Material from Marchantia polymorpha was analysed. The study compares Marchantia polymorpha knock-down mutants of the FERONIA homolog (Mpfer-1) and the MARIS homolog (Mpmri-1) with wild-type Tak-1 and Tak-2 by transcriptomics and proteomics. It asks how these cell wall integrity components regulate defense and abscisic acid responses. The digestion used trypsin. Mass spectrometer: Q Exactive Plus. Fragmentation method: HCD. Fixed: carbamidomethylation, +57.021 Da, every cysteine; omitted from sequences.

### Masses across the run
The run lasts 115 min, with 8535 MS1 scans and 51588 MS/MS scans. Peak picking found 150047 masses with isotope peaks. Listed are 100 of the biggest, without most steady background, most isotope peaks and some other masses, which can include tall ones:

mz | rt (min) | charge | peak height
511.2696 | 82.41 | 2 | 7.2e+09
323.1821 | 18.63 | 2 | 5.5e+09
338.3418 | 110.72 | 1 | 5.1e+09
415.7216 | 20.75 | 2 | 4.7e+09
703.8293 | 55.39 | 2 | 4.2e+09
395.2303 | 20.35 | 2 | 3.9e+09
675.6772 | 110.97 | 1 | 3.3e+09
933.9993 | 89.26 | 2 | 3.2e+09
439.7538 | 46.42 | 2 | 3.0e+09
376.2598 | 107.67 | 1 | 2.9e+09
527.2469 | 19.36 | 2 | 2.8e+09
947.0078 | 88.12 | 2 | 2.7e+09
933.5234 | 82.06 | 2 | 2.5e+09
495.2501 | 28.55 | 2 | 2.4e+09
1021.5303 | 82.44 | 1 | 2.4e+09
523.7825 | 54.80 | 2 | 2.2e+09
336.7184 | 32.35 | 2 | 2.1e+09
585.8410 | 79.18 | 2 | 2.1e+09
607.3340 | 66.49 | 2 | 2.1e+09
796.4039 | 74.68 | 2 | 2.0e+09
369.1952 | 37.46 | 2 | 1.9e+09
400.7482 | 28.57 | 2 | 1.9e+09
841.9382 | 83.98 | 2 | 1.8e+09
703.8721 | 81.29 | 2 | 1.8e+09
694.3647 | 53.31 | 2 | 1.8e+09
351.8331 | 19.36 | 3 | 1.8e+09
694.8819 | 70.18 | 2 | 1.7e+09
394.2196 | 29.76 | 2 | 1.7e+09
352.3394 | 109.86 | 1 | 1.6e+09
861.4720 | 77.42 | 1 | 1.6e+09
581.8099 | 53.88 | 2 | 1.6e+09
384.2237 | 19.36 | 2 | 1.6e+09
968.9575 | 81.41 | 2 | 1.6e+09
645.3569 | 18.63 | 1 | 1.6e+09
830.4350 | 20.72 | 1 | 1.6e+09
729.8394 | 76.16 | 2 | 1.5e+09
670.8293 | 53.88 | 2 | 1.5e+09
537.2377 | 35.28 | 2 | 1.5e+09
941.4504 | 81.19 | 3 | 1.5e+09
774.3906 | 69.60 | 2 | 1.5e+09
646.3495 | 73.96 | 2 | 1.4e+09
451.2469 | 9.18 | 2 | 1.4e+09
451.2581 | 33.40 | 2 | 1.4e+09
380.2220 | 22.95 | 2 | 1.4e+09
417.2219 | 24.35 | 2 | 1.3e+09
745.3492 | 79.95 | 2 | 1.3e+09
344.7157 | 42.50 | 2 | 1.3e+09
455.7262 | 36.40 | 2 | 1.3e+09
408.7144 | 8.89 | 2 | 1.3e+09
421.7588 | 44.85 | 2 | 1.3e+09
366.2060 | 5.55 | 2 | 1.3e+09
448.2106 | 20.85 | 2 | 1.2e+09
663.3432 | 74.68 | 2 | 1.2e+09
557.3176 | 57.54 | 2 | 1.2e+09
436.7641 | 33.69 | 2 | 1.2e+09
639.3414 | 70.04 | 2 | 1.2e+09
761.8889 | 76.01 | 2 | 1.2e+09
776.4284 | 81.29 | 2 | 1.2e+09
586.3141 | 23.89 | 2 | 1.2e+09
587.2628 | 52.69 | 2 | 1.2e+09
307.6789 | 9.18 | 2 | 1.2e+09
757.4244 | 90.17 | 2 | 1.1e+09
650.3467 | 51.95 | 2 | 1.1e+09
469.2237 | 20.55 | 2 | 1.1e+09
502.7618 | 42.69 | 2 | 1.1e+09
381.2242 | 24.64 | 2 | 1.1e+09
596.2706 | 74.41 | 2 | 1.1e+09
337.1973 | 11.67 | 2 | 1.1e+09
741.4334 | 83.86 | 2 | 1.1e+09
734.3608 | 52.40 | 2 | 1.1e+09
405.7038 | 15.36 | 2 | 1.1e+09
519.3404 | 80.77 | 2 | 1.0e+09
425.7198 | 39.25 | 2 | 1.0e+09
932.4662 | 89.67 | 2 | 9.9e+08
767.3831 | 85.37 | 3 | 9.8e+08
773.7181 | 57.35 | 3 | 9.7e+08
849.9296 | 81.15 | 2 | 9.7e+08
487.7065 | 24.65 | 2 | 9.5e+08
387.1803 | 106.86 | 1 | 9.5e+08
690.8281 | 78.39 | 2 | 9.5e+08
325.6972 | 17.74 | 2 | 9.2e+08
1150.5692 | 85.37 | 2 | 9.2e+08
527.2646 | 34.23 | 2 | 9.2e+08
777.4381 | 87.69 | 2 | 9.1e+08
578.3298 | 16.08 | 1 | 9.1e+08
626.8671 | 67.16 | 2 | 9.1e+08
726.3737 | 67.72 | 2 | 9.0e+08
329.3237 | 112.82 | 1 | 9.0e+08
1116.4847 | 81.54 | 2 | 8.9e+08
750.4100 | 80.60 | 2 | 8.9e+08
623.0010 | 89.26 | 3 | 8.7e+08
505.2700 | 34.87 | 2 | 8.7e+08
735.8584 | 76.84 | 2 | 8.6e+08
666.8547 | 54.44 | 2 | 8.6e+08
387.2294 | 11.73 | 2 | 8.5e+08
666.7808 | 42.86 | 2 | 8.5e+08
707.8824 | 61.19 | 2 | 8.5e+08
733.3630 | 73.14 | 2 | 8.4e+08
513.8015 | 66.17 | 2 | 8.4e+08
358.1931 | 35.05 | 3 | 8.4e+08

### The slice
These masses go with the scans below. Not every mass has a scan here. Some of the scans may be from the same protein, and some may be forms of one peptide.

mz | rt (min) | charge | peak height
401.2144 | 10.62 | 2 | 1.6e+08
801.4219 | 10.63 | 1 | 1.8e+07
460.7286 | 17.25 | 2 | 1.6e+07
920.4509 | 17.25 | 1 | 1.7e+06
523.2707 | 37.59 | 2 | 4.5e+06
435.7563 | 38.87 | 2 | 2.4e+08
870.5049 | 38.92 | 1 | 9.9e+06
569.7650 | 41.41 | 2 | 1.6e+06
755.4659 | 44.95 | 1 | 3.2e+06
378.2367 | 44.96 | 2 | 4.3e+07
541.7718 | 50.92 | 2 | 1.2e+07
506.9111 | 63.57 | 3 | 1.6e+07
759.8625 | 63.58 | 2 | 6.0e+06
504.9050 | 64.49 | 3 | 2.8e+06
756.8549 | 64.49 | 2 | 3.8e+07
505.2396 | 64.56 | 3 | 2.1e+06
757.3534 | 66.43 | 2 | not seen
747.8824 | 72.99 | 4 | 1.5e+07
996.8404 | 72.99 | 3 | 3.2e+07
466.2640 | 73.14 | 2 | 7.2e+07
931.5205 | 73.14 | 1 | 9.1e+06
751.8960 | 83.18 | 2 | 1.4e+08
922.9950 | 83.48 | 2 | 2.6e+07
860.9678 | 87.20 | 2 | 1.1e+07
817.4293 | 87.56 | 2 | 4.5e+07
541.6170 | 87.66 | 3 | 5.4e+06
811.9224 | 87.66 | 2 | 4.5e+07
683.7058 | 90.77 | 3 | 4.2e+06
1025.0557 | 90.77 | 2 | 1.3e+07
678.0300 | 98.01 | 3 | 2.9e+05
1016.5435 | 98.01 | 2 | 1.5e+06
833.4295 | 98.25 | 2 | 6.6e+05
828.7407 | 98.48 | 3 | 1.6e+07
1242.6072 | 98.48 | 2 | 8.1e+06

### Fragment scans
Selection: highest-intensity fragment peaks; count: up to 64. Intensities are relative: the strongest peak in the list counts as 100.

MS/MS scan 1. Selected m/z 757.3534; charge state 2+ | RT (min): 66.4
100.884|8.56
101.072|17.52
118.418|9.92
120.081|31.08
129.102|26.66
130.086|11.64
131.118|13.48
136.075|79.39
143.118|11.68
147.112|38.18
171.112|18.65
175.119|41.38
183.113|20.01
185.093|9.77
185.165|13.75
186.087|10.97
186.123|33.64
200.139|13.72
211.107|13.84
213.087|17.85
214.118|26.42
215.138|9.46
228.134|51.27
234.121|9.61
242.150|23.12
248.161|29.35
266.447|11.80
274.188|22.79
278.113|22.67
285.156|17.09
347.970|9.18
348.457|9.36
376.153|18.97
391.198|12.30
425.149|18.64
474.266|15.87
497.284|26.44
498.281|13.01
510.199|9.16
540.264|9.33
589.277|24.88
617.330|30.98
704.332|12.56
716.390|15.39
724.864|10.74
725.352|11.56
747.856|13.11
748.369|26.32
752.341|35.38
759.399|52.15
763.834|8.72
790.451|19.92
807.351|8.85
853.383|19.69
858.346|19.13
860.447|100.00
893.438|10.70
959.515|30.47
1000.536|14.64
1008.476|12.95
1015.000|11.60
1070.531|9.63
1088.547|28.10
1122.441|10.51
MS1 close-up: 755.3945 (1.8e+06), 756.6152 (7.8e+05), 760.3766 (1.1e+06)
Peptide matches:
* GGYM[+15.9949]EVTGLDAEVR as its M+1 isotope (99%)
Protein: alanine transaminase (AXG93_4620s2190, A0A176VX62)
Fragment matches: 860.447 = y8, 136.075 = imm(Y), 759.399 = y7, 175.119 = y1, 959.515 = y9, 274.188 = y2, 278.113 = b3, 376.153 = int. M[+15.9949]EV, 425.149 = b4, 474.266 = y4

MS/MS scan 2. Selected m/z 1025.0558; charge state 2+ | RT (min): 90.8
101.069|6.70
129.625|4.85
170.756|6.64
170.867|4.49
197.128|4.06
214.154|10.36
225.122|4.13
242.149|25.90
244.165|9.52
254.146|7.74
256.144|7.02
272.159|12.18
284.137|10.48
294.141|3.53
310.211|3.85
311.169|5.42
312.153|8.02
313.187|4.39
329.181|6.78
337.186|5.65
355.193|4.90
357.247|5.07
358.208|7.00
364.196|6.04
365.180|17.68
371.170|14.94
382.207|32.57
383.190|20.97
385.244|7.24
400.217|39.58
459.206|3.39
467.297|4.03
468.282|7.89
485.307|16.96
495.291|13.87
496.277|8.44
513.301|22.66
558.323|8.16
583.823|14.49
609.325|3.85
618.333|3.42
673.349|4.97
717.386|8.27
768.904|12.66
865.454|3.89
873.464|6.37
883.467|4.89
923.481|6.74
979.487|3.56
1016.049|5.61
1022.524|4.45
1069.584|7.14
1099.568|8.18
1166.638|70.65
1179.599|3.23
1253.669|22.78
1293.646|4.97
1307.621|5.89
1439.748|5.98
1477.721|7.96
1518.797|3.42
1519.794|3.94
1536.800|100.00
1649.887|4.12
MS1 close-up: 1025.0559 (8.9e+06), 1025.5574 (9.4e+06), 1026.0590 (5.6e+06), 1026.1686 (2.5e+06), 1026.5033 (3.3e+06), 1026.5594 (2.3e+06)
Peptide matches:
* QLSALPWSPPVSIDSINPK (99%)
Protein: alanine transaminase (AXG93_4620s2190, A0A176VX62)
Fragment matches: 1536.800 = y14, 1166.638 = y11, 400.217 = b4, 382.207 = b4-H2O, 242.149 = b2, 1253.669 = y12, 513.301 = b5, 383.190 = b4-NH3, 485.307 = a5, 371.170 = int. PWS, 583.823 = y11^2, 495.291 = b5-H2O, 768.904 = y14^2, 272.159 = int. LSA, 284.137 = int. PW, 214.154 = a2, 244.165 = y2, 496.277 = b5-NH3, 558.323 = y5, 312.153 = b3-NH3, 385.244 = int. LSAL, 1069.584 = y10, 256.144 = int. PW-CO, 358.208 = y3, 329.181 = b3, 101.069 = a1, 873.464 = y8, 1439.748 = y13, 1016.049 = prec-H2O^2, 311.169 = b3-H2O, 673.349 = y6, 883.467 = b8, 225.122 = b2-NH3, 1649.887 = y15, 197.128 = int. PV, 1519.794 = y14-H2O M+1, 865.454 = b8-H2O, 609.325 = int. PPVSID, 618.333 = y12-H2O^2, 1518.797 = y14-H2O

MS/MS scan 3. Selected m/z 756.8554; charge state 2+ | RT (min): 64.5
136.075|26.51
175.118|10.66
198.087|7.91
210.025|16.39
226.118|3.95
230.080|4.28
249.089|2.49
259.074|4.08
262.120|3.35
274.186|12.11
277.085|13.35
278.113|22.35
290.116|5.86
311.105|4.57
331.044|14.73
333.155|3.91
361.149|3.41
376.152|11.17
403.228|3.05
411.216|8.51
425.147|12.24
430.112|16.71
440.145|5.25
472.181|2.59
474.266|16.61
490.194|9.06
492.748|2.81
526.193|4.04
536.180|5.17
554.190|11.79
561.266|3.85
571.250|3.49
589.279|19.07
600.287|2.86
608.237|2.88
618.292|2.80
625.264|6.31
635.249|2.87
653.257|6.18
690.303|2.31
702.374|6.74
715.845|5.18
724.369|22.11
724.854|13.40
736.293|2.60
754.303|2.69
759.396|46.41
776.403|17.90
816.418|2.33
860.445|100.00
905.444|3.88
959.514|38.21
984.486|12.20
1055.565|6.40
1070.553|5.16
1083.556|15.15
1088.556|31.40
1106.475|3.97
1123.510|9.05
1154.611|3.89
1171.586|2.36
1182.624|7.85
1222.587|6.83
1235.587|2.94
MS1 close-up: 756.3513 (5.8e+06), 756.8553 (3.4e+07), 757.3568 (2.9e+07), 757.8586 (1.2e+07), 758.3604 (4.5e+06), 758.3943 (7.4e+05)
Peptide matches:
* GGYM[+15.9949]EVTGLDAEVR (99%)
Protein: alanine transaminase (AXG93_4620s2190, A0A176VX62)
Fragment matches: 860.445 = y8, 759.396 = y7, 959.514 = y9, 1088.556 = y10, 136.075 = imm(Y), 278.113 = b3, 474.266 = y4, 724.854 = prec-CH4SO^2, 277.085 = int. M[+15.9949]E, 425.147 = b4, 274.186 = y2, 554.190 = b5, 376.152 = int. M[+15.9949]EV, 175.118 = y1, 490.194 = b5-CH4SO, 702.374 = y6, 625.264 = a6, 653.257 = b6, 440.145 = int. YM[+15.9949]E, 536.180 = b5-H2O, 1070.553 = y10-H2O, 311.105 = int. YM[+15.9949], 259.074 = int. M[+15.9949]E-H2O, 526.193 = a5, 361.149 = b4-CH4SO, 403.228 = y3, 1235.587 = y11, 635.249 = b6-H2O, 618.292 = y11^2, 754.303 = b7, 736.293 = b7-H2O, 249.089 = int. M[+15.9949]E-CO, 1171.586 = y11-CH4SO, 690.303 = b7-CH4SO

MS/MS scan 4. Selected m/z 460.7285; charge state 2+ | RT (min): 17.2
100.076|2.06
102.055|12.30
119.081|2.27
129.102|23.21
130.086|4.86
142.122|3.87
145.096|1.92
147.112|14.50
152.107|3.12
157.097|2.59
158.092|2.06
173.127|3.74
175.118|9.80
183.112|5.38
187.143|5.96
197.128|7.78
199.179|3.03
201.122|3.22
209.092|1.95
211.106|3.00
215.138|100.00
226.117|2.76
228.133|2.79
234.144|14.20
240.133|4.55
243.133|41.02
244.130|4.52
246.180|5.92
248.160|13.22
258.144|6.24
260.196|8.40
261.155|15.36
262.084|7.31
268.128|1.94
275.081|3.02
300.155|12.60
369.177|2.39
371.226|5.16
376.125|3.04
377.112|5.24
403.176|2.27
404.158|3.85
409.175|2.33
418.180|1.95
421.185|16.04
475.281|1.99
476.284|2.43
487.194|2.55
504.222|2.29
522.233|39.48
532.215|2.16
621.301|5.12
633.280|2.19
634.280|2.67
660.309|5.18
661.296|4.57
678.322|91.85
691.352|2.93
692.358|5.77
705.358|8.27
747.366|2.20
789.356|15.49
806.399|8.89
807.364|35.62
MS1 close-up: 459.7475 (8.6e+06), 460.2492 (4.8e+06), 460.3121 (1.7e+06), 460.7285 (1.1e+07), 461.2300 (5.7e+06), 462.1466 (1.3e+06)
Peptide matches:
* LEGVTCNK (99%)
Protein: alanine transaminase (AXG93_4620s2190, A0A176VX62)
Fragment matches: 215.138 = a2, 678.322 = y6, 243.133 = b2, 522.233 = y4, 807.364 = y7, 129.102 = y1-H2O, 421.185 = y3, 789.356 = y7-H2O, 261.155 = y2, 147.112 = y1, 300.155 = b3, 102.055 = imm(E), 262.084 = int. TC, 258.144 = int. GVT, 183.112 = int. VT-H2O, 621.301 = y5, 130.086 = y1-NH3, 661.296 = y6-NH3, 240.133 = int. GVT-H2O, 244.130 = y2-NH3, 404.158 = y3-NH3, 173.127 = int. VT-CO, 201.122 = int. VT, 376.125 = int. TCN, 275.081 = int. CN, 157.097 = int. GV, 504.222 = y4-H2O, 403.176 = y3-H2O

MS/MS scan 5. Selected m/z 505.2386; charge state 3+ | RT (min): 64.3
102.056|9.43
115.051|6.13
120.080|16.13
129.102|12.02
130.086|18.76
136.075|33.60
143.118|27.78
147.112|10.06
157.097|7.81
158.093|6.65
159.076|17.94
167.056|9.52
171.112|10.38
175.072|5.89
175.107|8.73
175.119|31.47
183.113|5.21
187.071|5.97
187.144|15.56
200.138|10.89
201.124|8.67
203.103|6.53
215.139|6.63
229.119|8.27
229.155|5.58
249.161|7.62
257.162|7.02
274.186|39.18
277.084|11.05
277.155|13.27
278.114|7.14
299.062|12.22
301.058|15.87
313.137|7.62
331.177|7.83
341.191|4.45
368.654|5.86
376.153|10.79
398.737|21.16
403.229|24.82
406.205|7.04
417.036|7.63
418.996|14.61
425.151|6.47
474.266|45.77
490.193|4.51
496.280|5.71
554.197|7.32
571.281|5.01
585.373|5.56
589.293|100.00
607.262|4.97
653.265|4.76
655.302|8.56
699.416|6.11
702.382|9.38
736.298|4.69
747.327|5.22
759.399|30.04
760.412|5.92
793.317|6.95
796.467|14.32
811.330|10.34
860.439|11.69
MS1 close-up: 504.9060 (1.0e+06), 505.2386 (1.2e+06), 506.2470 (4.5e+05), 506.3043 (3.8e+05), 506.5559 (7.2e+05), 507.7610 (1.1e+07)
Peptide matches:
* GGYM[+15.9949]EVTGLDAEVR as its M+1 isotope (99%)
Protein: alanine transaminase (AXG93_4620s2190, A0A176VX62)
Fragment matches: 589.293 = y5, 474.266 = y4, 274.186 = y2, 136.075 = imm(Y), 175.119 = y1, 759.399 = y7, 143.118 = int. GL-CO, 403.229 = y3, 159.076 = int. TG, 860.439 = y8, 277.084 = int. M[+15.9949]E, 376.153 = int. M[+15.9949]EV, 171.112 = int. GL, 811.330 = b8, 102.056 = imm(E), 702.382 = y6, 201.124 = int. VT, 229.119 = int. EV, 554.197 = b5, 278.114 = b3, 257.162 = y2-NH3, 793.317 = b8-H2O, 158.093 = y1-NH3, 425.151 = b4, 115.051 = b2, 187.071 = int. DA, 747.327 = b8-CH4SO, 183.113 = int. VT-H2O, 571.281 = y5-H2O, 653.265 = b6, 736.298 = b7-H2O, 490.193 = b5-CH4SO

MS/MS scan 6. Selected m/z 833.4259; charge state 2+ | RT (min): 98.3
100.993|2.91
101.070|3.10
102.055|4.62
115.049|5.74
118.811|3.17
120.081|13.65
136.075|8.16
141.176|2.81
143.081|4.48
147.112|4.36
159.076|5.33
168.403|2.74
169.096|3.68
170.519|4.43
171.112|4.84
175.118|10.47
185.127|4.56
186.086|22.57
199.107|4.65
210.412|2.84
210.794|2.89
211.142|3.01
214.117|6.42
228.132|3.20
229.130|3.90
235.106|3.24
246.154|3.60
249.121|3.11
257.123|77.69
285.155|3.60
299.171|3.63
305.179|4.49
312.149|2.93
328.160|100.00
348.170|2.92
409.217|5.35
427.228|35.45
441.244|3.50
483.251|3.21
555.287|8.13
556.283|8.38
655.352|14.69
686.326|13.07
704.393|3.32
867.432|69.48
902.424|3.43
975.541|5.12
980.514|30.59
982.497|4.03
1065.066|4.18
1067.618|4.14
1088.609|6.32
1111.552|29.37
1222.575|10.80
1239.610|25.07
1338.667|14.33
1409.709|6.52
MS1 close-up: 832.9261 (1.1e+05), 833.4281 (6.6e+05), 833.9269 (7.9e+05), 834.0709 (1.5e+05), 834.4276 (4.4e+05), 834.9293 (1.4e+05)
Peptide matches:
* [+43.0058]-AAAAVQMLPDVFYAR (90%)
Protein: alanine transaminase (AXG93_4620s2190, A0A176VX62)
Fragment matches: 328.160 = b4, 257.123 = b3, 867.432 = y7, 427.228 = b5, 980.514 = y8, 1111.552 = y9, 1239.610 = y10, 186.086 = b2, 655.352 = y5, 1338.667 = y11, 120.081 = imm(F), 686.326 = b7, 1222.575 = y10-NH3, 175.118 = y1, 556.283 = y4, 136.075 = imm(Y), 555.287 = b6, 1409.709 = y12, 214.117 = int. AAA, 115.049 = b1, 409.217 = y3, 171.112 = int. AV, 143.081 = int. AA, 229.130 = a3, 299.171 = int. AVQ, 246.154 = y2, 235.106 = int. YA, 228.132 = int. VQ, 101.070 = imm(Q), 211.142 = int. LP

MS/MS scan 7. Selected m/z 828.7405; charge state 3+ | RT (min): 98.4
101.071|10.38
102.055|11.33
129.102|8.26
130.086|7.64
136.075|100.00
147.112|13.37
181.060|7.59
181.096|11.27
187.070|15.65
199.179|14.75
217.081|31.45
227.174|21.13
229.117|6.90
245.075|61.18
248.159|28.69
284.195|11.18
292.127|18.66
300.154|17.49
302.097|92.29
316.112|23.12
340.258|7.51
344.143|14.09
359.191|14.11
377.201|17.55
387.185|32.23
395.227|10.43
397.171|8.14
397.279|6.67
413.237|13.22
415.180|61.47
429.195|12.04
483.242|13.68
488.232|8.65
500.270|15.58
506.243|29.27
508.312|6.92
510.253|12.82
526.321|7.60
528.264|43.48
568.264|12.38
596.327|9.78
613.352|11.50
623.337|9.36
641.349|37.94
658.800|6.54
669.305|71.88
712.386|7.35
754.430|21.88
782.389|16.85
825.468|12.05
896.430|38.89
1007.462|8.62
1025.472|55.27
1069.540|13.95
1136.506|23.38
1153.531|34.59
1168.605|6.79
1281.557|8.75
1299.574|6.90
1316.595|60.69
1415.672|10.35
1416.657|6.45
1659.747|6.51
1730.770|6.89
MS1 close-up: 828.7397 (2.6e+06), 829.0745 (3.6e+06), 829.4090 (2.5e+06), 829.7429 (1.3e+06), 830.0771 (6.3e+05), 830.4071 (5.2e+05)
Peptide matches:
* DEGLLLLADEVYQENIYEETK (99%)
Protein: alanine transaminase (AXG93_4620s2190, A0A176VX62)
Fragment matches: 136.075 = imm(Y), 302.097 = b3, 669.305 = y5, 415.180 = b4, 245.075 = b2, 1316.595 = y10, 1025.472 = y8, 528.264 = b5, 896.430 = y7, 641.349 = b6, 1153.531 = y9, 387.185 = a4, 217.081 = a2, 506.243 = y4, 248.159 = y2, 1136.506 = y9-NH3, 316.112 = int. ADE, 754.430 = b7, 227.174 = int. LL, 292.127 = int. YQ, 377.201 = y3, 300.154 = int. EGL, 782.389 = y6, 187.070 = int. EG, 500.270 = a5, 199.179 = int. LL-CO, 359.191 = y3-H2O, 344.143 = int. DEV, 1069.540 = b10, 147.112 = y1, 413.237 = int. EGLL, 510.253 = b5-H2O, 568.264 = y9-H2O^2, 825.468 = b8, 429.195 = int. LADE, 613.352 = a6, 102.055 = imm(E), 284.195 = int. GLL, 101.071 = imm(Q), 1415.672 = y11, 623.337 = b6-H2O, 488.232 = y4-H2O, 1007.462 = y8-H2O, 129.102 = y1-H2O, 397.171 = b4-H2O, 130.086 = y1-NH3, 340.258 = int. LLL, 229.117 = int. EV, 1299.574 = y10-NH3, 1730.770 = y14, 1168.605 = b11, 397.279 = int. GLLL, 658.800 = y10^2

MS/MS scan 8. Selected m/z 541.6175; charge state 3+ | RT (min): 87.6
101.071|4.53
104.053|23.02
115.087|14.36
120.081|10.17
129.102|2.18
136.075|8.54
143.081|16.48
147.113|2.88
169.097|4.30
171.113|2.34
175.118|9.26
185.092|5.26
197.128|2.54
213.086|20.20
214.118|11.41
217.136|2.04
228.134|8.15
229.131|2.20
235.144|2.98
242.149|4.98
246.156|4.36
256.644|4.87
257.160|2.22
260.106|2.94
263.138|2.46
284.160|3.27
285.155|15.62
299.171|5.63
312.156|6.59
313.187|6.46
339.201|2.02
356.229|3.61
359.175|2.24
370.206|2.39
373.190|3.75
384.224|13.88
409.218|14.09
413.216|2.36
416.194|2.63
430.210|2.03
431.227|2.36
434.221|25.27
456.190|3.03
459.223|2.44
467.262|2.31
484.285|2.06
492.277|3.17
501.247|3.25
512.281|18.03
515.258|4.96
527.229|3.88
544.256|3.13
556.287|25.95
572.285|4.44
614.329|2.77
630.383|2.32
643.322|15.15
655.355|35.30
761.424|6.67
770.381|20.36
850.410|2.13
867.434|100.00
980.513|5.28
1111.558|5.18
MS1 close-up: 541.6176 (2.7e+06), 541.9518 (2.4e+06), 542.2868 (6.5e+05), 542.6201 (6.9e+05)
Compared with scan 6, the neutral mass is about 43.01 Da lighter. Recurring here: scan 6's y1, y2, y3, y4, y5, y7, y8 and y9. Moved by the same mass: scan 6's b2 to 143.081, b3 to 214.118, b4 to 285.155, b5 to 384.224, b6 to 512.281.
Peptide matches:
* AAAAVQMLPDVFYAR (99%)
Protein: alanine transaminase (AXG93_4620s2190, A0A176VX62)
Fragment matches: 867.434 = y7, 655.355 = y5, 556.287 = y4, 434.221 = y7^2, 104.053 = imm(M), 770.381 = y6, 213.086 = int. PD, 512.281 = b6, 143.081 = b2, 285.155 = b4, 643.322 = b7, 115.087 = a2, 409.218 = y3, 384.224 = b5, 214.118 = b3, 120.081 = imm(F), 175.118 = y1, 136.075 = imm(Y), 228.134 = int. VQ, 312.156 = int. PDV, 313.187 = int. AAAV, 299.171 = int. AVQ, 980.513 = y8, 185.092 = int. PD-CO, 1111.558 = y9, 242.149 = int. AAV, 101.071 = imm(Q), 246.156 = y2, 373.190 = int. QML, 356.229 = a5, 260.106 = int. QM, 459.223 = int. PDVF, 370.206 = int. AAVQ, 171.113 = int. AV, 359.175 = int. VQM, 257.160 = a4, 229.131 = y2-NH3, 850.410 = y7-NH3, 484.285 = a6, 430.210 = int. AVQM

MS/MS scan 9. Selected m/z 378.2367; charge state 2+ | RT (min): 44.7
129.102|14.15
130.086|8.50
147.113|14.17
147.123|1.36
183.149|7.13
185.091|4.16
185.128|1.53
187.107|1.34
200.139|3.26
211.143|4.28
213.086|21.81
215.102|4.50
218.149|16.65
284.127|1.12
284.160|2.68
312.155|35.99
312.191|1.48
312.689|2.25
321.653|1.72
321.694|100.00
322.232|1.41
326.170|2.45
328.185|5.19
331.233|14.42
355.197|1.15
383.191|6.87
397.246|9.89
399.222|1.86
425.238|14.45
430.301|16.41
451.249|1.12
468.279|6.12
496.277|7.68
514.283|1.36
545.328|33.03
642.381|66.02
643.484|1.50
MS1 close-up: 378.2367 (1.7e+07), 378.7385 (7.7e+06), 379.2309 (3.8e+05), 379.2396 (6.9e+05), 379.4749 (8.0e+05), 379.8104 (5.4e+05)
Peptide matches:
* LPDVIAK (99%)
Protein: alanine transaminase (AXG93_4620s2190, A0A176VX62)
Fragment matches: 321.694 = y6^2, 642.381 = y6, 312.155 = int. PDV, 545.328 = y5, 213.086 = int. PD, 218.149 = y2, 430.301 = y4, 425.238 = b4, 331.233 = y3, 147.113 = y1, 129.102 = y1-H2O, 397.246 = a4, 130.086 = y1-NH3, 496.277 = int. PDVIA, 183.149 = a2, 328.185 = int. DVI, 215.102 = int. DV, 211.143 = b2, 185.091 = int. PD-CO, 200.139 = y2-H2O, 326.170 = b3, 312.689 = y6-H2O^2, 399.222 = int. DVIA, 185.128 = int. IA, 187.107 = int. DV-CO

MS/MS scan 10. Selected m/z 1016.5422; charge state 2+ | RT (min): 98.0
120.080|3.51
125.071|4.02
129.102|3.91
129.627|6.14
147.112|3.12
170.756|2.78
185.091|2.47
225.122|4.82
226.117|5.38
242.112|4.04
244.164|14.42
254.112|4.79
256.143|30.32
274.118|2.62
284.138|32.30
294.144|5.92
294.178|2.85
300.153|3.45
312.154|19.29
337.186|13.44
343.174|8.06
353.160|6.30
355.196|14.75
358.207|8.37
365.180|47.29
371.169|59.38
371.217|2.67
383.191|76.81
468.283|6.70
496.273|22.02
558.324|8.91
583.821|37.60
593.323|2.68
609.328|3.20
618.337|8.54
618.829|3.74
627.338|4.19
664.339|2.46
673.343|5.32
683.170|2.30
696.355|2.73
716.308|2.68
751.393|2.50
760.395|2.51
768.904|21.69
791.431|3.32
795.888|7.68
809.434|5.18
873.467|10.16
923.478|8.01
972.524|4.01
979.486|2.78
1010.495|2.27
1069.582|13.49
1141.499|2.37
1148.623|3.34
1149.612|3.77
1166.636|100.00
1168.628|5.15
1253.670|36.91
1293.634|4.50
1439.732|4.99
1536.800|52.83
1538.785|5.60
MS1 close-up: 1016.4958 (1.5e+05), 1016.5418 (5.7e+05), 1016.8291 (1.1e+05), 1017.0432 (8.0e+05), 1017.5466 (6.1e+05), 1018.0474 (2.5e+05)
Compared with scan 2, this peptide measures about 17.03 Da lighter. Recurring here: that scan's y6, y8, y10, y11, y11^2, y12, y14 and y14^2. Moved by the same mass: that scan's b2 to 225.122, b3 to 312.154, b4 to 383.191, b5 to 496.273.
Peptide matches:
* [-17.0265]-QLSALPWSPPVSIDSINPK (99%)
Protein: alanine transaminase (AXG93_4620s2190, A0A176VX62)
Fragment matches: 1166.636 = y11, 383.191 = b4, 371.169 = int. PWS, 1536.800 = y14, 365.180 = b4-H2O, 583.821 = y11^2, 1253.670 = y12, 284.138 = int. PW, 256.143 = int. PW-CO, 496.273 = b5, 768.904 = y14^2, 312.154 = b3, 355.196 = a4, 244.164 = y2, 1069.582 = y10, 873.467 = y8, 558.324 = y5, 618.337 = y12-H2O^2, 358.207 = y3, 353.160 = int. PWS-H2O, 294.144 = b3-H2O, 673.343 = y6, 225.122 = b2, 627.338 = y12^2, 972.524 = y9, 129.102 = y1-H2O, 1149.612 = y11-NH3, 618.829 = y12-NH3^2, 1148.623 = y11-H2O, 147.112 = y1, 294.178 = int. PPV, 593.323 = b6, 274.118 = int. WS, 760.395 = y14-NH3^2, 185.091 = int. SP, 664.339 = int. PWSPPV

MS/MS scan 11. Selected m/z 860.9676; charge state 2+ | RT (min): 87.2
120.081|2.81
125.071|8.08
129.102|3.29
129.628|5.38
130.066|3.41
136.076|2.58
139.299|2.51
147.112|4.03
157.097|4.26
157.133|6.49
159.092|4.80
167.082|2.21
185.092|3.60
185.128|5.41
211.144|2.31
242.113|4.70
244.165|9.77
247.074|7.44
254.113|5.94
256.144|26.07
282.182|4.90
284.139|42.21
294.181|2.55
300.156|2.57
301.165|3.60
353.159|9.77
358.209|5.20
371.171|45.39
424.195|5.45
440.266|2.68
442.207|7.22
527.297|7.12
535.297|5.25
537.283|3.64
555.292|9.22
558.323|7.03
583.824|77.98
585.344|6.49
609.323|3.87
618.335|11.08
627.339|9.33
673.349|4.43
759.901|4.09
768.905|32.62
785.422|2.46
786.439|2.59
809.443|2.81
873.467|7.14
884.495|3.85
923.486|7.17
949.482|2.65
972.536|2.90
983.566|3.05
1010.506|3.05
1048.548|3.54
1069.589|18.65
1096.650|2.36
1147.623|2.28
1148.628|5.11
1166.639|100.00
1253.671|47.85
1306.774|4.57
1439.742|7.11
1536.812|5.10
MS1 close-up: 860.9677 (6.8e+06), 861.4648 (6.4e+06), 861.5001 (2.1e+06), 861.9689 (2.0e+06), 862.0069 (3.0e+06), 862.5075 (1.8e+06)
Relative to scan 2, this peptide measures about 328.18 Da lighter. Shared peaks include that scan's y8, y10, y11, y11^2, y12, y13, y14 and y14^2. Moved by the same mass: that scan's b5 to 185.128 (b2 here), b8 to 555.292 (b5 here).
Peptide matches:
* ALPWSPPVSIDSINPK (99%)
Protein: alanine transaminase (AXG93_4620s2190, A0A176VX62)
Fragment matches: 1166.639 = y11, 583.824 = y11^2, 1253.671 = y12, 371.171 = int. PWS, 284.139 = int. PW, 768.905 = y14^2, 256.144 = int. PW-CO, 1069.589 = y10, 618.335 = y12-H2O^2, 244.165 = y2, 353.159 = int. PWS-H2O, 627.339 = y12^2, 555.292 = b5, 873.467 = y8, 527.297 = a5, 1439.742 = y13, 558.323 = y5, 157.133 = a2, 185.128 = b2, 535.297 = y10^2, 358.209 = y3, 1148.628 = y11-H2O, 1536.812 = y14, 282.182 = b3, 159.092 = imm(W), 673.349 = y6, 157.097 = int. SP-CO, 759.901 = y14-H2O^2, 147.112 = y1, 609.323 = int. PPVSID, 537.283 = b5-H2O, 185.092 = int. SP, 129.102 = y1-H2O, 972.536 = y9, 786.439 = y7, 294.181 = int. PPV, 211.144 = int. LP, 167.082 = int. SP-H2O

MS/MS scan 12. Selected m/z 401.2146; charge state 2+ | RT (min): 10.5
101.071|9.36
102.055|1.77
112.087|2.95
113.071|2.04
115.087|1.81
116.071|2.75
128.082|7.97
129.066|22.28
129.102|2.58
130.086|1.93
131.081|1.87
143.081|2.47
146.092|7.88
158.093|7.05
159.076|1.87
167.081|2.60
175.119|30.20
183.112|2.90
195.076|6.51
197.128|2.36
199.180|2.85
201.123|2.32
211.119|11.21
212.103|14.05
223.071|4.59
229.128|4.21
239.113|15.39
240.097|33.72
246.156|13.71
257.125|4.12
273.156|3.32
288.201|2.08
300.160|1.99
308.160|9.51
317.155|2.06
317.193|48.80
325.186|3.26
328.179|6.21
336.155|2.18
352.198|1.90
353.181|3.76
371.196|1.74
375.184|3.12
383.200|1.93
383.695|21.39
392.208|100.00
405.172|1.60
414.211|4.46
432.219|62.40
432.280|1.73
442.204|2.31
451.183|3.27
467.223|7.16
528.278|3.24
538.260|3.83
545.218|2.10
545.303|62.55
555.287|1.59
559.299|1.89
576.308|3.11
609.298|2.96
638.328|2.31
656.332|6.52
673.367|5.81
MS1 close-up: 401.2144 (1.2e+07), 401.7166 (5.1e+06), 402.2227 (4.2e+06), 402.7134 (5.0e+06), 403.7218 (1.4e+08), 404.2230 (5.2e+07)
Peptide matches:
* QQLDAAR (99%)
Protein: alanine transaminase (AXG93_4620s2190, A0A176VX62)
Fragment matches: 392.208 = prec-H2O^2, 545.303 = y5, 432.219 = y4, 317.193 = y3, 240.097 = b2-NH3, 175.119 = y1, 239.113 = b2-H2O, 246.156 = y2, 101.071 = a1, 467.223 = b4-H2O, 158.093 = y1-NH3, 656.332 = y6-NH3, 328.179 = y6-H2O^2, 673.367 = y6, 414.211 = y4-H2O, 229.128 = a2, 257.125 = b2, 538.260 = b5-H2O, 353.181 = b3-NH3, 273.156 = y5^2, 528.278 = y5-NH3, 609.298 = b6-H2O, 112.087 = imm(R-NH3), 143.081 = int. AA, 352.198 = b3-H2O, 115.087 = int. AA-CO

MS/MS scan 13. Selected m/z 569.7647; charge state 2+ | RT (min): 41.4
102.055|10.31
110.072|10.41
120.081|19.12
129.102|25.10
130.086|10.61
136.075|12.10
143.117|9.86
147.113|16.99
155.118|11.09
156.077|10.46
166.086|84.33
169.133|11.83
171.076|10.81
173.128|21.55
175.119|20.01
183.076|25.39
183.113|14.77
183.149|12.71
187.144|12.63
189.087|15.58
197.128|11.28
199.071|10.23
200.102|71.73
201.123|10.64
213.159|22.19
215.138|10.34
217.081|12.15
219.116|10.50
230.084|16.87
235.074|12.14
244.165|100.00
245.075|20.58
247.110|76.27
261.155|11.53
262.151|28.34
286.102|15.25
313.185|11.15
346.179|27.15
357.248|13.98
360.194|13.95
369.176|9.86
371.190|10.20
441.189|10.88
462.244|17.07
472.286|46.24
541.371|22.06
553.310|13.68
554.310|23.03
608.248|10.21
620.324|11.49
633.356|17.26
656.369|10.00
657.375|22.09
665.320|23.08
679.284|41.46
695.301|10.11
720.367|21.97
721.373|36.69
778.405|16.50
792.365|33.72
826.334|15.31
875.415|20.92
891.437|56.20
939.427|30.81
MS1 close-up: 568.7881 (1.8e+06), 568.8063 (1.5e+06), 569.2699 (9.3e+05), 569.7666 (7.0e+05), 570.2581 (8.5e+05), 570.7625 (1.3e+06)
Peptide matches:
* AQLMTDAM[+15.9949]NK (85%)
Protein: alanine transaminase (AXG93_4620s2190, A0A176VX62)
Fragment matches: 200.102 = b2, 939.427 = y8, 183.076 = b2-NH3, 129.102 = y1-H2O, 147.113 = y1, 826.334 = y7, 261.155 = y2, 313.185 = b3, 130.086 = y1-NH3, 695.301 = y6

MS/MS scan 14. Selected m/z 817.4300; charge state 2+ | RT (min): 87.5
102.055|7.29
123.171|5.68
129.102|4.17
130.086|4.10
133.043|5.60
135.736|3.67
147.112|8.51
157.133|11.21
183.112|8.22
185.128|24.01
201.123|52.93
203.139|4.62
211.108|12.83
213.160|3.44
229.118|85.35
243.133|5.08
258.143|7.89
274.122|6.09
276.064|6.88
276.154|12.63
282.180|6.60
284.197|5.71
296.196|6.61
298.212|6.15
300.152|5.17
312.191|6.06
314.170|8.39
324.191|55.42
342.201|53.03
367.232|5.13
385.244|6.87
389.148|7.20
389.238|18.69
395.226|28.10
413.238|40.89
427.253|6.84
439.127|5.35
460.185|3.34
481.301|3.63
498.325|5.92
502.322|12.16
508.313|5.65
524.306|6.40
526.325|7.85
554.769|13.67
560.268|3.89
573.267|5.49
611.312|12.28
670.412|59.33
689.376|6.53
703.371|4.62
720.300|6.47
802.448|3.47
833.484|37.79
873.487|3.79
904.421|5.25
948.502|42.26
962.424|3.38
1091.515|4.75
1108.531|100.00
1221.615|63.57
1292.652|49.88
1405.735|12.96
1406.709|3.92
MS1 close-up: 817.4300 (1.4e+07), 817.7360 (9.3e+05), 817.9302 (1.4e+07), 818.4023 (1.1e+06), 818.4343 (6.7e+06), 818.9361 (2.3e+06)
Peptide matches:
* EVLALCDYPALLEK (99%)
Protein: alanine transaminase (AXG93_4620s2190, A0A176VX62)
Fragment matches: 1108.531 = y9, 229.118 = b2, 1221.615 = y10, 670.412 = y6, 324.191 = b3-H2O, 342.201 = b3, 201.123 = a2, 1292.652 = y11, 948.502 = y8, 413.238 = b4, 395.226 = b4-H2O, 185.128 = int. LA, 389.238 = y3, 554.769 = y9^2, 1405.735 = y12, 211.108 = b2-H2O, 276.154 = y2, 611.312 = y10^2, 502.322 = y4, 157.133 = int. LA-CO, 147.112 = y1, 258.143 = y2-H2O, 526.325 = b5, 102.055 = a1, 389.148 = int. LCD, 276.064 = int. CD, 385.244 = a4, 427.253 = int. ALLE, 282.180 = int. PAL, 524.306 = int. PALLE, 298.212 = int. LAL, 274.122 = int. LC, 498.325 = a5, 284.197 = int. VLA, 508.313 = b5-H2O, 133.043 = imm(C(cam)), 439.127 = int. CDY, 243.133 = int. LE, 703.371 = y12^2, 129.102 = y1-H2O, 130.086 = y1-NH3, 213.160 = int. VL, 460.185 = int. ALCD

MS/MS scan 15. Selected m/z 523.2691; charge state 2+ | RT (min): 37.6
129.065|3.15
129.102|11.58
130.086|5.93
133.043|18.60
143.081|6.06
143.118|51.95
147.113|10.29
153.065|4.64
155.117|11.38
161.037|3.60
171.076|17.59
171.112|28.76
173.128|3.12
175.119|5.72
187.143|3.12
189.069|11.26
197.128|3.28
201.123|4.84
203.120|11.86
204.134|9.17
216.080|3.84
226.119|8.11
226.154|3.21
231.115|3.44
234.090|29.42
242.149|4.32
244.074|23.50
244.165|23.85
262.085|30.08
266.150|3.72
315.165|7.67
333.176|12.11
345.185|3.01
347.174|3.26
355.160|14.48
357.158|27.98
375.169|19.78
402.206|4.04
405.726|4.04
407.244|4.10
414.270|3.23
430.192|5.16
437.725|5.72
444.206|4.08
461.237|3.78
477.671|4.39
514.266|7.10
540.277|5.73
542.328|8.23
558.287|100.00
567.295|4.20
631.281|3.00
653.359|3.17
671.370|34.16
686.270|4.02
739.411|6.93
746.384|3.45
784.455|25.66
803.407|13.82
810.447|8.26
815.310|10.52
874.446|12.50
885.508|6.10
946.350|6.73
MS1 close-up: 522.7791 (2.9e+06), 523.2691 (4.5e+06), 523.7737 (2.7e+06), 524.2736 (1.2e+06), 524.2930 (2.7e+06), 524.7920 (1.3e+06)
Peptide matches:
* CTILPQEGK (99%)
Protein: alanine transaminase (AXG93_4620s2190, A0A176VX62)
Fragment matches: 558.287 = y5, 671.370 = y6, 262.085 = b2, 234.090 = a2, 357.158 = b3-H2O, 784.455 = y7, 244.074 = b2-H2O, 375.169 = b3, 133.043 = a1, 355.160 = int. PQE, 333.176 = y3, 129.102 = y1-H2O, 147.113 = y1, 204.134 = y2, 226.119 = int. PQ, 315.165 = y3-H2O, 514.266 = prec-H2O^2, 885.508 = y8, 130.086 = y1-NH3, 540.277 = y5-H2O, 567.295 = b5-H2O, 444.206 = y4-NH3, 461.237 = y4, 347.174 = a3, 653.359 = y6-H2O
Probable second peptide in the scan: GIAGGM[+15.9949]GAGLPK, 2+, precursor 522.78. Ions: 171.112 = b2, 242.149 = b3, 244.165 = y2, 414.270 = y4, 542.328 = y6, 631.281 = b8, 746.384 = y8, 803.407 = y9, 874.446 = y10

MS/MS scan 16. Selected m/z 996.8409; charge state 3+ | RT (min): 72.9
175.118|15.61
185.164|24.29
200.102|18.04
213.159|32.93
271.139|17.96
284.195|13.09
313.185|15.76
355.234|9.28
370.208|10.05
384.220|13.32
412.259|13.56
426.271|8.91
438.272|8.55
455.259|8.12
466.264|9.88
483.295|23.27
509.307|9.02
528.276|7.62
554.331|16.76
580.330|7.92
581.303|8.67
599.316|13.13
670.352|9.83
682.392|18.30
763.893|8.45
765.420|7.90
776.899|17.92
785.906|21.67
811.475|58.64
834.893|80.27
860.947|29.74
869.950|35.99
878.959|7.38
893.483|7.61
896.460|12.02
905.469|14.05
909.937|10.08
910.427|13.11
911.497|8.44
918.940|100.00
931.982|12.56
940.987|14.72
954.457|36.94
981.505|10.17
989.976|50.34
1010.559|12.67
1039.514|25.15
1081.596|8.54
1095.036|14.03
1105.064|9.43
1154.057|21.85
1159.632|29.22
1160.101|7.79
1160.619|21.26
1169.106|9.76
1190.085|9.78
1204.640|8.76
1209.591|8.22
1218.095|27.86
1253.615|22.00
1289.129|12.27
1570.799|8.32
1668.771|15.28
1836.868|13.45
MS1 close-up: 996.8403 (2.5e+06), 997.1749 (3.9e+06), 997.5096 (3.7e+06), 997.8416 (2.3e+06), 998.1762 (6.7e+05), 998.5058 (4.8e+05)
Peptide matches:
* VLAQAAGATQVAAPAPGSTS[+79.9663]PNHPGAAAGLVR (70%)
* VLAQAAGATQVAAPAPGS[+79.9663]TSPNHPGAAAGLVR (15%)
* VLAQAAGATQVAAPAPGST[+79.9663]SPNHPGAAAGLVR (5%)
Too few site-determining ions to place the modification firmly.
Protein: alanine transaminase (AXG93_4620s2190, A0A176VX62)
Fragment matches, assuming the first: 918.940 = y19^2, 834.893 = y17^2, 811.475 = y9, 989.976 = y21^2, 954.457 = y20^2, 869.950 = y19-H3PO4^2, 213.159 = b2, 1159.632 = y12, 1218.095 = y26^2, 1039.514 = y22^2, 185.164 = a2, 483.295 = b5, 1253.615 = y27^2, 1154.057 = y24^2, 785.906 = y17-H3PO4^2, 682.392 = b8, 200.102 = int. AQ, 271.139 = int. AQA, 554.331 = b6, 313.185 = int. LAQ, 175.118 = y1, 1668.771 = y17, 940.987 = y21-H3PO4^2, 905.469 = y20-H3PO4^2, 1095.036 = y23-NH3^2, 412.259 = b4, 1836.868 = y19, 384.220 = int. LAQA, 910.427 = y19-NH3^2, 284.195 = b3, 1010.559 = b11, 1289.129 = y28^2, 909.937 = y19-H2O^2, 370.208 = int. QVAA, 466.264 = b5-NH3, 1169.106 = y26-H3PO4^2, 1105.064 = y24-H3PO4^2, 1081.596 = b12, 911.497 = b10, 1570.799 = y17-H3PO4, 1209.591 = y26-NH3^2, 765.420 = b9-H2O, 893.483 = b10-H2O

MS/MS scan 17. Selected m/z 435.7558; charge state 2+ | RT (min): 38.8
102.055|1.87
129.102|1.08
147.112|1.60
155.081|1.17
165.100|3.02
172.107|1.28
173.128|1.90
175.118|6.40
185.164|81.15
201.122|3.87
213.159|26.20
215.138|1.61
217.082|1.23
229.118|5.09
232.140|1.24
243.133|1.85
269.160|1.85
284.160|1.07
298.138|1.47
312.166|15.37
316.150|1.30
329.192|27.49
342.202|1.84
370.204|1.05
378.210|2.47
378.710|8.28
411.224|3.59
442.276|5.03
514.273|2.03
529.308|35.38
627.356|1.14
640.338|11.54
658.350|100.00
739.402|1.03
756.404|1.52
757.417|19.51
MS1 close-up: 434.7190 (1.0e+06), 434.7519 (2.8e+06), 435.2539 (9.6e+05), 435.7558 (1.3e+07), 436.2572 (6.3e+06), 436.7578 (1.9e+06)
Peptide matches:
* IVESIPGR (99%)
Protein: alanine transaminase (AXG93_4620s2190, A0A176VX62)
Fragment matches: 658.350 = y6, 185.164 = a2, 529.308 = y5, 329.192 = y3, 213.159 = b2, 757.417 = y7, 312.166 = y3-NH3, 640.338 = y6-H2O, 175.118 = y1, 229.118 = int. VE, 442.276 = y4, 201.122 = int. SI, 411.224 = b4-H2O, 173.128 = int. SI-CO, 102.055 = imm(E), 342.202 = b3, 298.138 = int. VES-H2O, 316.150 = int. VES, 232.140 = y2, 217.082 = int. ES, 155.081 = int. PG, 370.204 = y7-H2O^2, 739.402 = y7-H2O

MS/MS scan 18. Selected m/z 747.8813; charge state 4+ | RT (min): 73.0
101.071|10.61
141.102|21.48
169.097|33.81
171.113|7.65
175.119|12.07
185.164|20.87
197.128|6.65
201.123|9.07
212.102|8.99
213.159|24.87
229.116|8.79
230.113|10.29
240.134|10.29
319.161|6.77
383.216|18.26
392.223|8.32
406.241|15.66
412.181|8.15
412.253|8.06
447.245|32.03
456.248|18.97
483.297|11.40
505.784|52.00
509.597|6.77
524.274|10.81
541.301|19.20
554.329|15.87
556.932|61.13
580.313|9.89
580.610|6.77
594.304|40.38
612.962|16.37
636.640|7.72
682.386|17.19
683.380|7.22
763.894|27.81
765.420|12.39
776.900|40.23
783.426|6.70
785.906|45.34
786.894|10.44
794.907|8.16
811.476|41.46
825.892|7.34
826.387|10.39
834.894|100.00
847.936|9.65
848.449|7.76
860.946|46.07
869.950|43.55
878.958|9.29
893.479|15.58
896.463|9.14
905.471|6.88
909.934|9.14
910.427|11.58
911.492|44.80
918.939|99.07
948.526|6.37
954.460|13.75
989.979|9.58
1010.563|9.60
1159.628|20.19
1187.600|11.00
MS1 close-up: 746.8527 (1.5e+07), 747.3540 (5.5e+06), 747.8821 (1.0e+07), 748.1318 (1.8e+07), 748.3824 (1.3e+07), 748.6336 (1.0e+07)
Peptide matches:
* VLAQAAGATQVAAPAPGSTS[+79.9663]PNHPGAAAGLVR (60%)
* VLAQAAGATQVAAPAPGS[+79.9663]TSPNHPGAAAGLVR (25%)
* VLAQAAGATQVAAPAPGST[+79.9663]SPNHPGAAAGLVR (10%)
Too few site-determining ions to place the modification firmly.
Protein: alanine transaminase (AXG93_4620s2190, A0A176VX62)
Fragment matches, assuming the first: 834.894 = y17^2, 918.939 = y19^2, 556.932 = y17^3, 785.906 = y17-H3PO4^2, 911.492 = b10, 869.950 = y19-H3PO4^2, 811.476 = y9, 169.097 = int. AP, 213.159 = b2, 141.102 = int. AP-CO, 185.164 = a2, 1159.628 = y12, 682.386 = b8, 612.962 = y19^3, 554.329 = b6, 406.241 = y9^2, 893.479 = b10-H2O, 954.460 = y20^2, 765.420 = b9-H2O, 175.119 = y1, 910.427 = y19-NH3^2, 483.297 = b5, 101.071 = imm(Q), 826.387 = y17-NH3^2, 230.113 = int. TQ, 240.134 = int. AAP, 580.313 = y12^2, 1010.563 = b11, 989.979 = y21^2, 909.934 = y19-H2O^2, 212.102 = int. PN, 412.253 = b4, 636.640 = y20^3, 171.113 = int. VA, 825.892 = y17-H2O^2, 905.471 = y20-H3PO4^2, 580.610 = y18^3, 783.426 = b9, 948.526 = y10

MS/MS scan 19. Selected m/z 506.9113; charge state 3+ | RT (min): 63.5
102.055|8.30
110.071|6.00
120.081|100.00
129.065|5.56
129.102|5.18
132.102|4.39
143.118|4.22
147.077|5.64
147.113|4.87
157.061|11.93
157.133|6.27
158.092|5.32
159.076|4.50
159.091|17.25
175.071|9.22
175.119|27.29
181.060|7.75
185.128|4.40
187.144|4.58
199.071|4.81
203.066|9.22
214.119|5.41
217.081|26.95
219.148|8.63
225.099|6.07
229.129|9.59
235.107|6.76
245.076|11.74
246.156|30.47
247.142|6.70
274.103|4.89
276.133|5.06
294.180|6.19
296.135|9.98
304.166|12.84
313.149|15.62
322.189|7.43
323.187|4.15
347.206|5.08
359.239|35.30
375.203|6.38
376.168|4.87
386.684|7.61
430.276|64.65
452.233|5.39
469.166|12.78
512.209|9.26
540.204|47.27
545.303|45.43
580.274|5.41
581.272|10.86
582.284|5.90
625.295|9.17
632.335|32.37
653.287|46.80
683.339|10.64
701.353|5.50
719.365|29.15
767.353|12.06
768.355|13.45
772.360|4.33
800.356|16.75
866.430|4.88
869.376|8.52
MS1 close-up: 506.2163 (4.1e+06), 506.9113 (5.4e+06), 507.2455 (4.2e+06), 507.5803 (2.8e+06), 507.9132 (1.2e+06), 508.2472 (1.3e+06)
Peptide matches:
* DESHALFSSDAIAR (99%)
Protein: alanine transaminase (AXG93_4620s2190, A0A176VX62)
Fragment matches: 120.081 = imm(F), 430.276 = y4, 540.204 = b5, 653.287 = b6, 545.303 = y5, 359.239 = y3, 632.335 = y6, 246.156 = y2, 719.365 = y7, 175.119 = y1, 217.081 = a2, 800.356 = b7, 469.166 = b4, 157.061 = int. SS-H2O, 245.076 = b2, 296.135 = int. SHA, 229.129 = y2-NH3, 512.209 = a5, 175.071 = int. SS, 203.066 = int. SD, 625.295 = a6, 869.376 = b8-H2O, 102.055 = imm(E), 322.189 = int. HAL, 235.107 = int. FS, 157.133 = int. AL-CO, 225.099 = int. SH, 110.071 = imm(H), 147.077 = int. SS-CO, 701.353 = y7-H2O, 158.092 = y1-NH3, 274.103 = int. SDA, 866.430 = y8, 185.128 = int. AL, 772.360 = a7

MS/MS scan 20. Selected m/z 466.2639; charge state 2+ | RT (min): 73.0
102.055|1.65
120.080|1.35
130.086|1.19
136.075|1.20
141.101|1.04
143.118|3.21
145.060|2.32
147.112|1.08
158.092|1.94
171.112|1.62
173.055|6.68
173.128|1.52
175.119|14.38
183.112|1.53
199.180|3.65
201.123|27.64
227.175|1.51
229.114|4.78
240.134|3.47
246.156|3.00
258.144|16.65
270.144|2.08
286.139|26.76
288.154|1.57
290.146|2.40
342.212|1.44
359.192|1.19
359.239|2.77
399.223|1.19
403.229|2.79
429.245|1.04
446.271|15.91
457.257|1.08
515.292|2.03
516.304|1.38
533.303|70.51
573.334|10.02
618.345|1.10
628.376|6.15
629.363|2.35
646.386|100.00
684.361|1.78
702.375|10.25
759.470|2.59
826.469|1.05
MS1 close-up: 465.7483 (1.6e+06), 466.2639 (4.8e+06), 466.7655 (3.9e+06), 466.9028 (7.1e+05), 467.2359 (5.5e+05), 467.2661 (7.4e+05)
Peptide matches:
* DGILSSLAR (99%)
Protein: alanine transaminase (AXG93_4620s2190, A0A176VX62)
Fragment matches: 646.386 = y6, 533.303 = y5, 201.123 = int. LS, 286.139 = b3, 258.144 = a3, 446.271 = y4, 175.119 = y1, 173.055 = b2, 628.376 = y6-H2O, 199.180 = int. IL-CO, 143.118 = int. GI-CO, 246.156 = y2, 359.239 = y3, 759.470 = y7, 629.363 = y6-NH3, 145.060 = a2, 270.144 = int. LSS-H2O, 515.292 = y5-H2O, 158.092 = y1-NH3, 171.112 = int. GI, 288.154 = int. LSS, 183.112 = int. LS-H2O, 173.128 = int. LS-CO, 227.175 = int. IL, 342.212 = y3-NH3, 399.223 = b4, 359.192 = int. SSLA, 457.257 = prec-H2O^2, 429.245 = y4-NH3

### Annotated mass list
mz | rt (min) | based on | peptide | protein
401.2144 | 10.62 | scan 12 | QQLDAAR | alanine transaminase (A0A176VX62)
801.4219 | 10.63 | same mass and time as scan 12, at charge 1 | QQLDAAR | alanine transaminase (A0A176VX62)
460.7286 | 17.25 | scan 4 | LEGVTCNK | alanine transaminase (A0A176VX62)
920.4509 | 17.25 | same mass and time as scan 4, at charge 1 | LEGVTCNK | alanine transaminase (A0A176VX62)
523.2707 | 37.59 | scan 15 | CTILPQEGK | alanine transaminase (A0A176VX62)
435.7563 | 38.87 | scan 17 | IVESIPGR | alanine transaminase (A0A176VX62)
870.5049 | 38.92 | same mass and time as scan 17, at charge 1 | IVESIPGR | alanine transaminase (A0A176VX62)
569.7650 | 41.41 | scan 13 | AQLMTDAM[+15.9949]NK | alanine transaminase (A0A176VX62)
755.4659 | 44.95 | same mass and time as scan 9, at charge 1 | LPDVIAK | alanine transaminase (A0A176VX62)
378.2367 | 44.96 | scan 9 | LPDVIAK | alanine transaminase (A0A176VX62)
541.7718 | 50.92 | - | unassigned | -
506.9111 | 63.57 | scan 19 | DESHALFSSDAIAR | alanine transaminase (A0A176VX62)
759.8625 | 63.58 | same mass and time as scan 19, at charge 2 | DESHALFSSDAIAR | alanine transaminase (A0A176VX62)
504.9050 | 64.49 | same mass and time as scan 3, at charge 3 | GGYM[+15.9949]EVTGLDAEVR | alanine transaminase (A0A176VX62)
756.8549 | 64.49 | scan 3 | GGYM[+15.9949]EVTGLDAEVR | alanine transaminase (A0A176VX62)
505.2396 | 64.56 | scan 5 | GGYM[+15.9949]EVTGLDAEVR as its M+1 isotope | alanine transaminase (A0A176VX62)
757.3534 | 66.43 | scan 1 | GGYM[+15.9949]EVTGLDAEVR as its M+1 isotope | alanine transaminase (A0A176VX62)
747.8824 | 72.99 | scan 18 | VLAQAAGATQVAAPAPGSTS[+79.9663]PNHPGAAAGLVR (site uncertain) | alanine transaminase (A0A176VX62)
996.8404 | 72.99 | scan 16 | VLAQAAGATQVAAPAPGSTS[+79.9663]PNHPGAAAGLVR (site uncertain) | alanine transaminase (A0A176VX62)
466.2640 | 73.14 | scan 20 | DGILSSLAR | alanine transaminase (A0A176VX62)
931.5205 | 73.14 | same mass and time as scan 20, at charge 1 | DGILSSLAR | alanine transaminase (A0A176VX62)
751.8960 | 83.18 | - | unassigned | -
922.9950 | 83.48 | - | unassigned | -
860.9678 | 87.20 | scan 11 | ALPWSPPVSIDSINPK | alanine transaminase (A0A176VX62)
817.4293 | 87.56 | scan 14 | EVLALCDYPALLEK | alanine transaminase (A0A176VX62)
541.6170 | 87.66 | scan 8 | AAAAVQMLPDVFYAR | alanine transaminase (A0A176VX62)
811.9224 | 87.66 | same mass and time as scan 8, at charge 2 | AAAAVQMLPDVFYAR | alanine transaminase (A0A176VX62)
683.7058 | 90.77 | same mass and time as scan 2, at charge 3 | QLSALPWSPPVSIDSINPK | alanine transaminase (A0A176VX62)
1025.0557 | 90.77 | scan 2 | QLSALPWSPPVSIDSINPK | alanine transaminase (A0A176VX62)
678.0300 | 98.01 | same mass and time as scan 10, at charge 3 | [-17.0265]-QLSALPWSPPVSIDSINPK | alanine transaminase (A0A176VX62)
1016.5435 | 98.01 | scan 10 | [-17.0265]-QLSALPWSPPVSIDSINPK | alanine transaminase (A0A176VX62)
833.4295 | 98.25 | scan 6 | [+43.0058]-AAAAVQMLPDVFYAR | alanine transaminase (A0A176VX62)
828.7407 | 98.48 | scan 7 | DEGLLLLADEVYQENIYEETK | alanine transaminase (A0A176VX62)
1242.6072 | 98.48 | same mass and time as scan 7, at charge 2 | DEGLLLLADEVYQENIYEETK | alanine transaminase (A0A176VX62)

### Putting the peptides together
- Scans 1, 2, 3, 4, 5, 6, 7, 8, 9, 10, 11, 12, 13, 14, 15, 16, 17, 18, 19 and 20: 15 peptides of alanine transaminase (AXG93_4620s2190, A0A176VX62). These scans cover residues 12-62, 118-145, 149-156, 257-263, 299-319, 358-371, 414-422, 424-441, 461-475 and 502-517 of its 531 residues.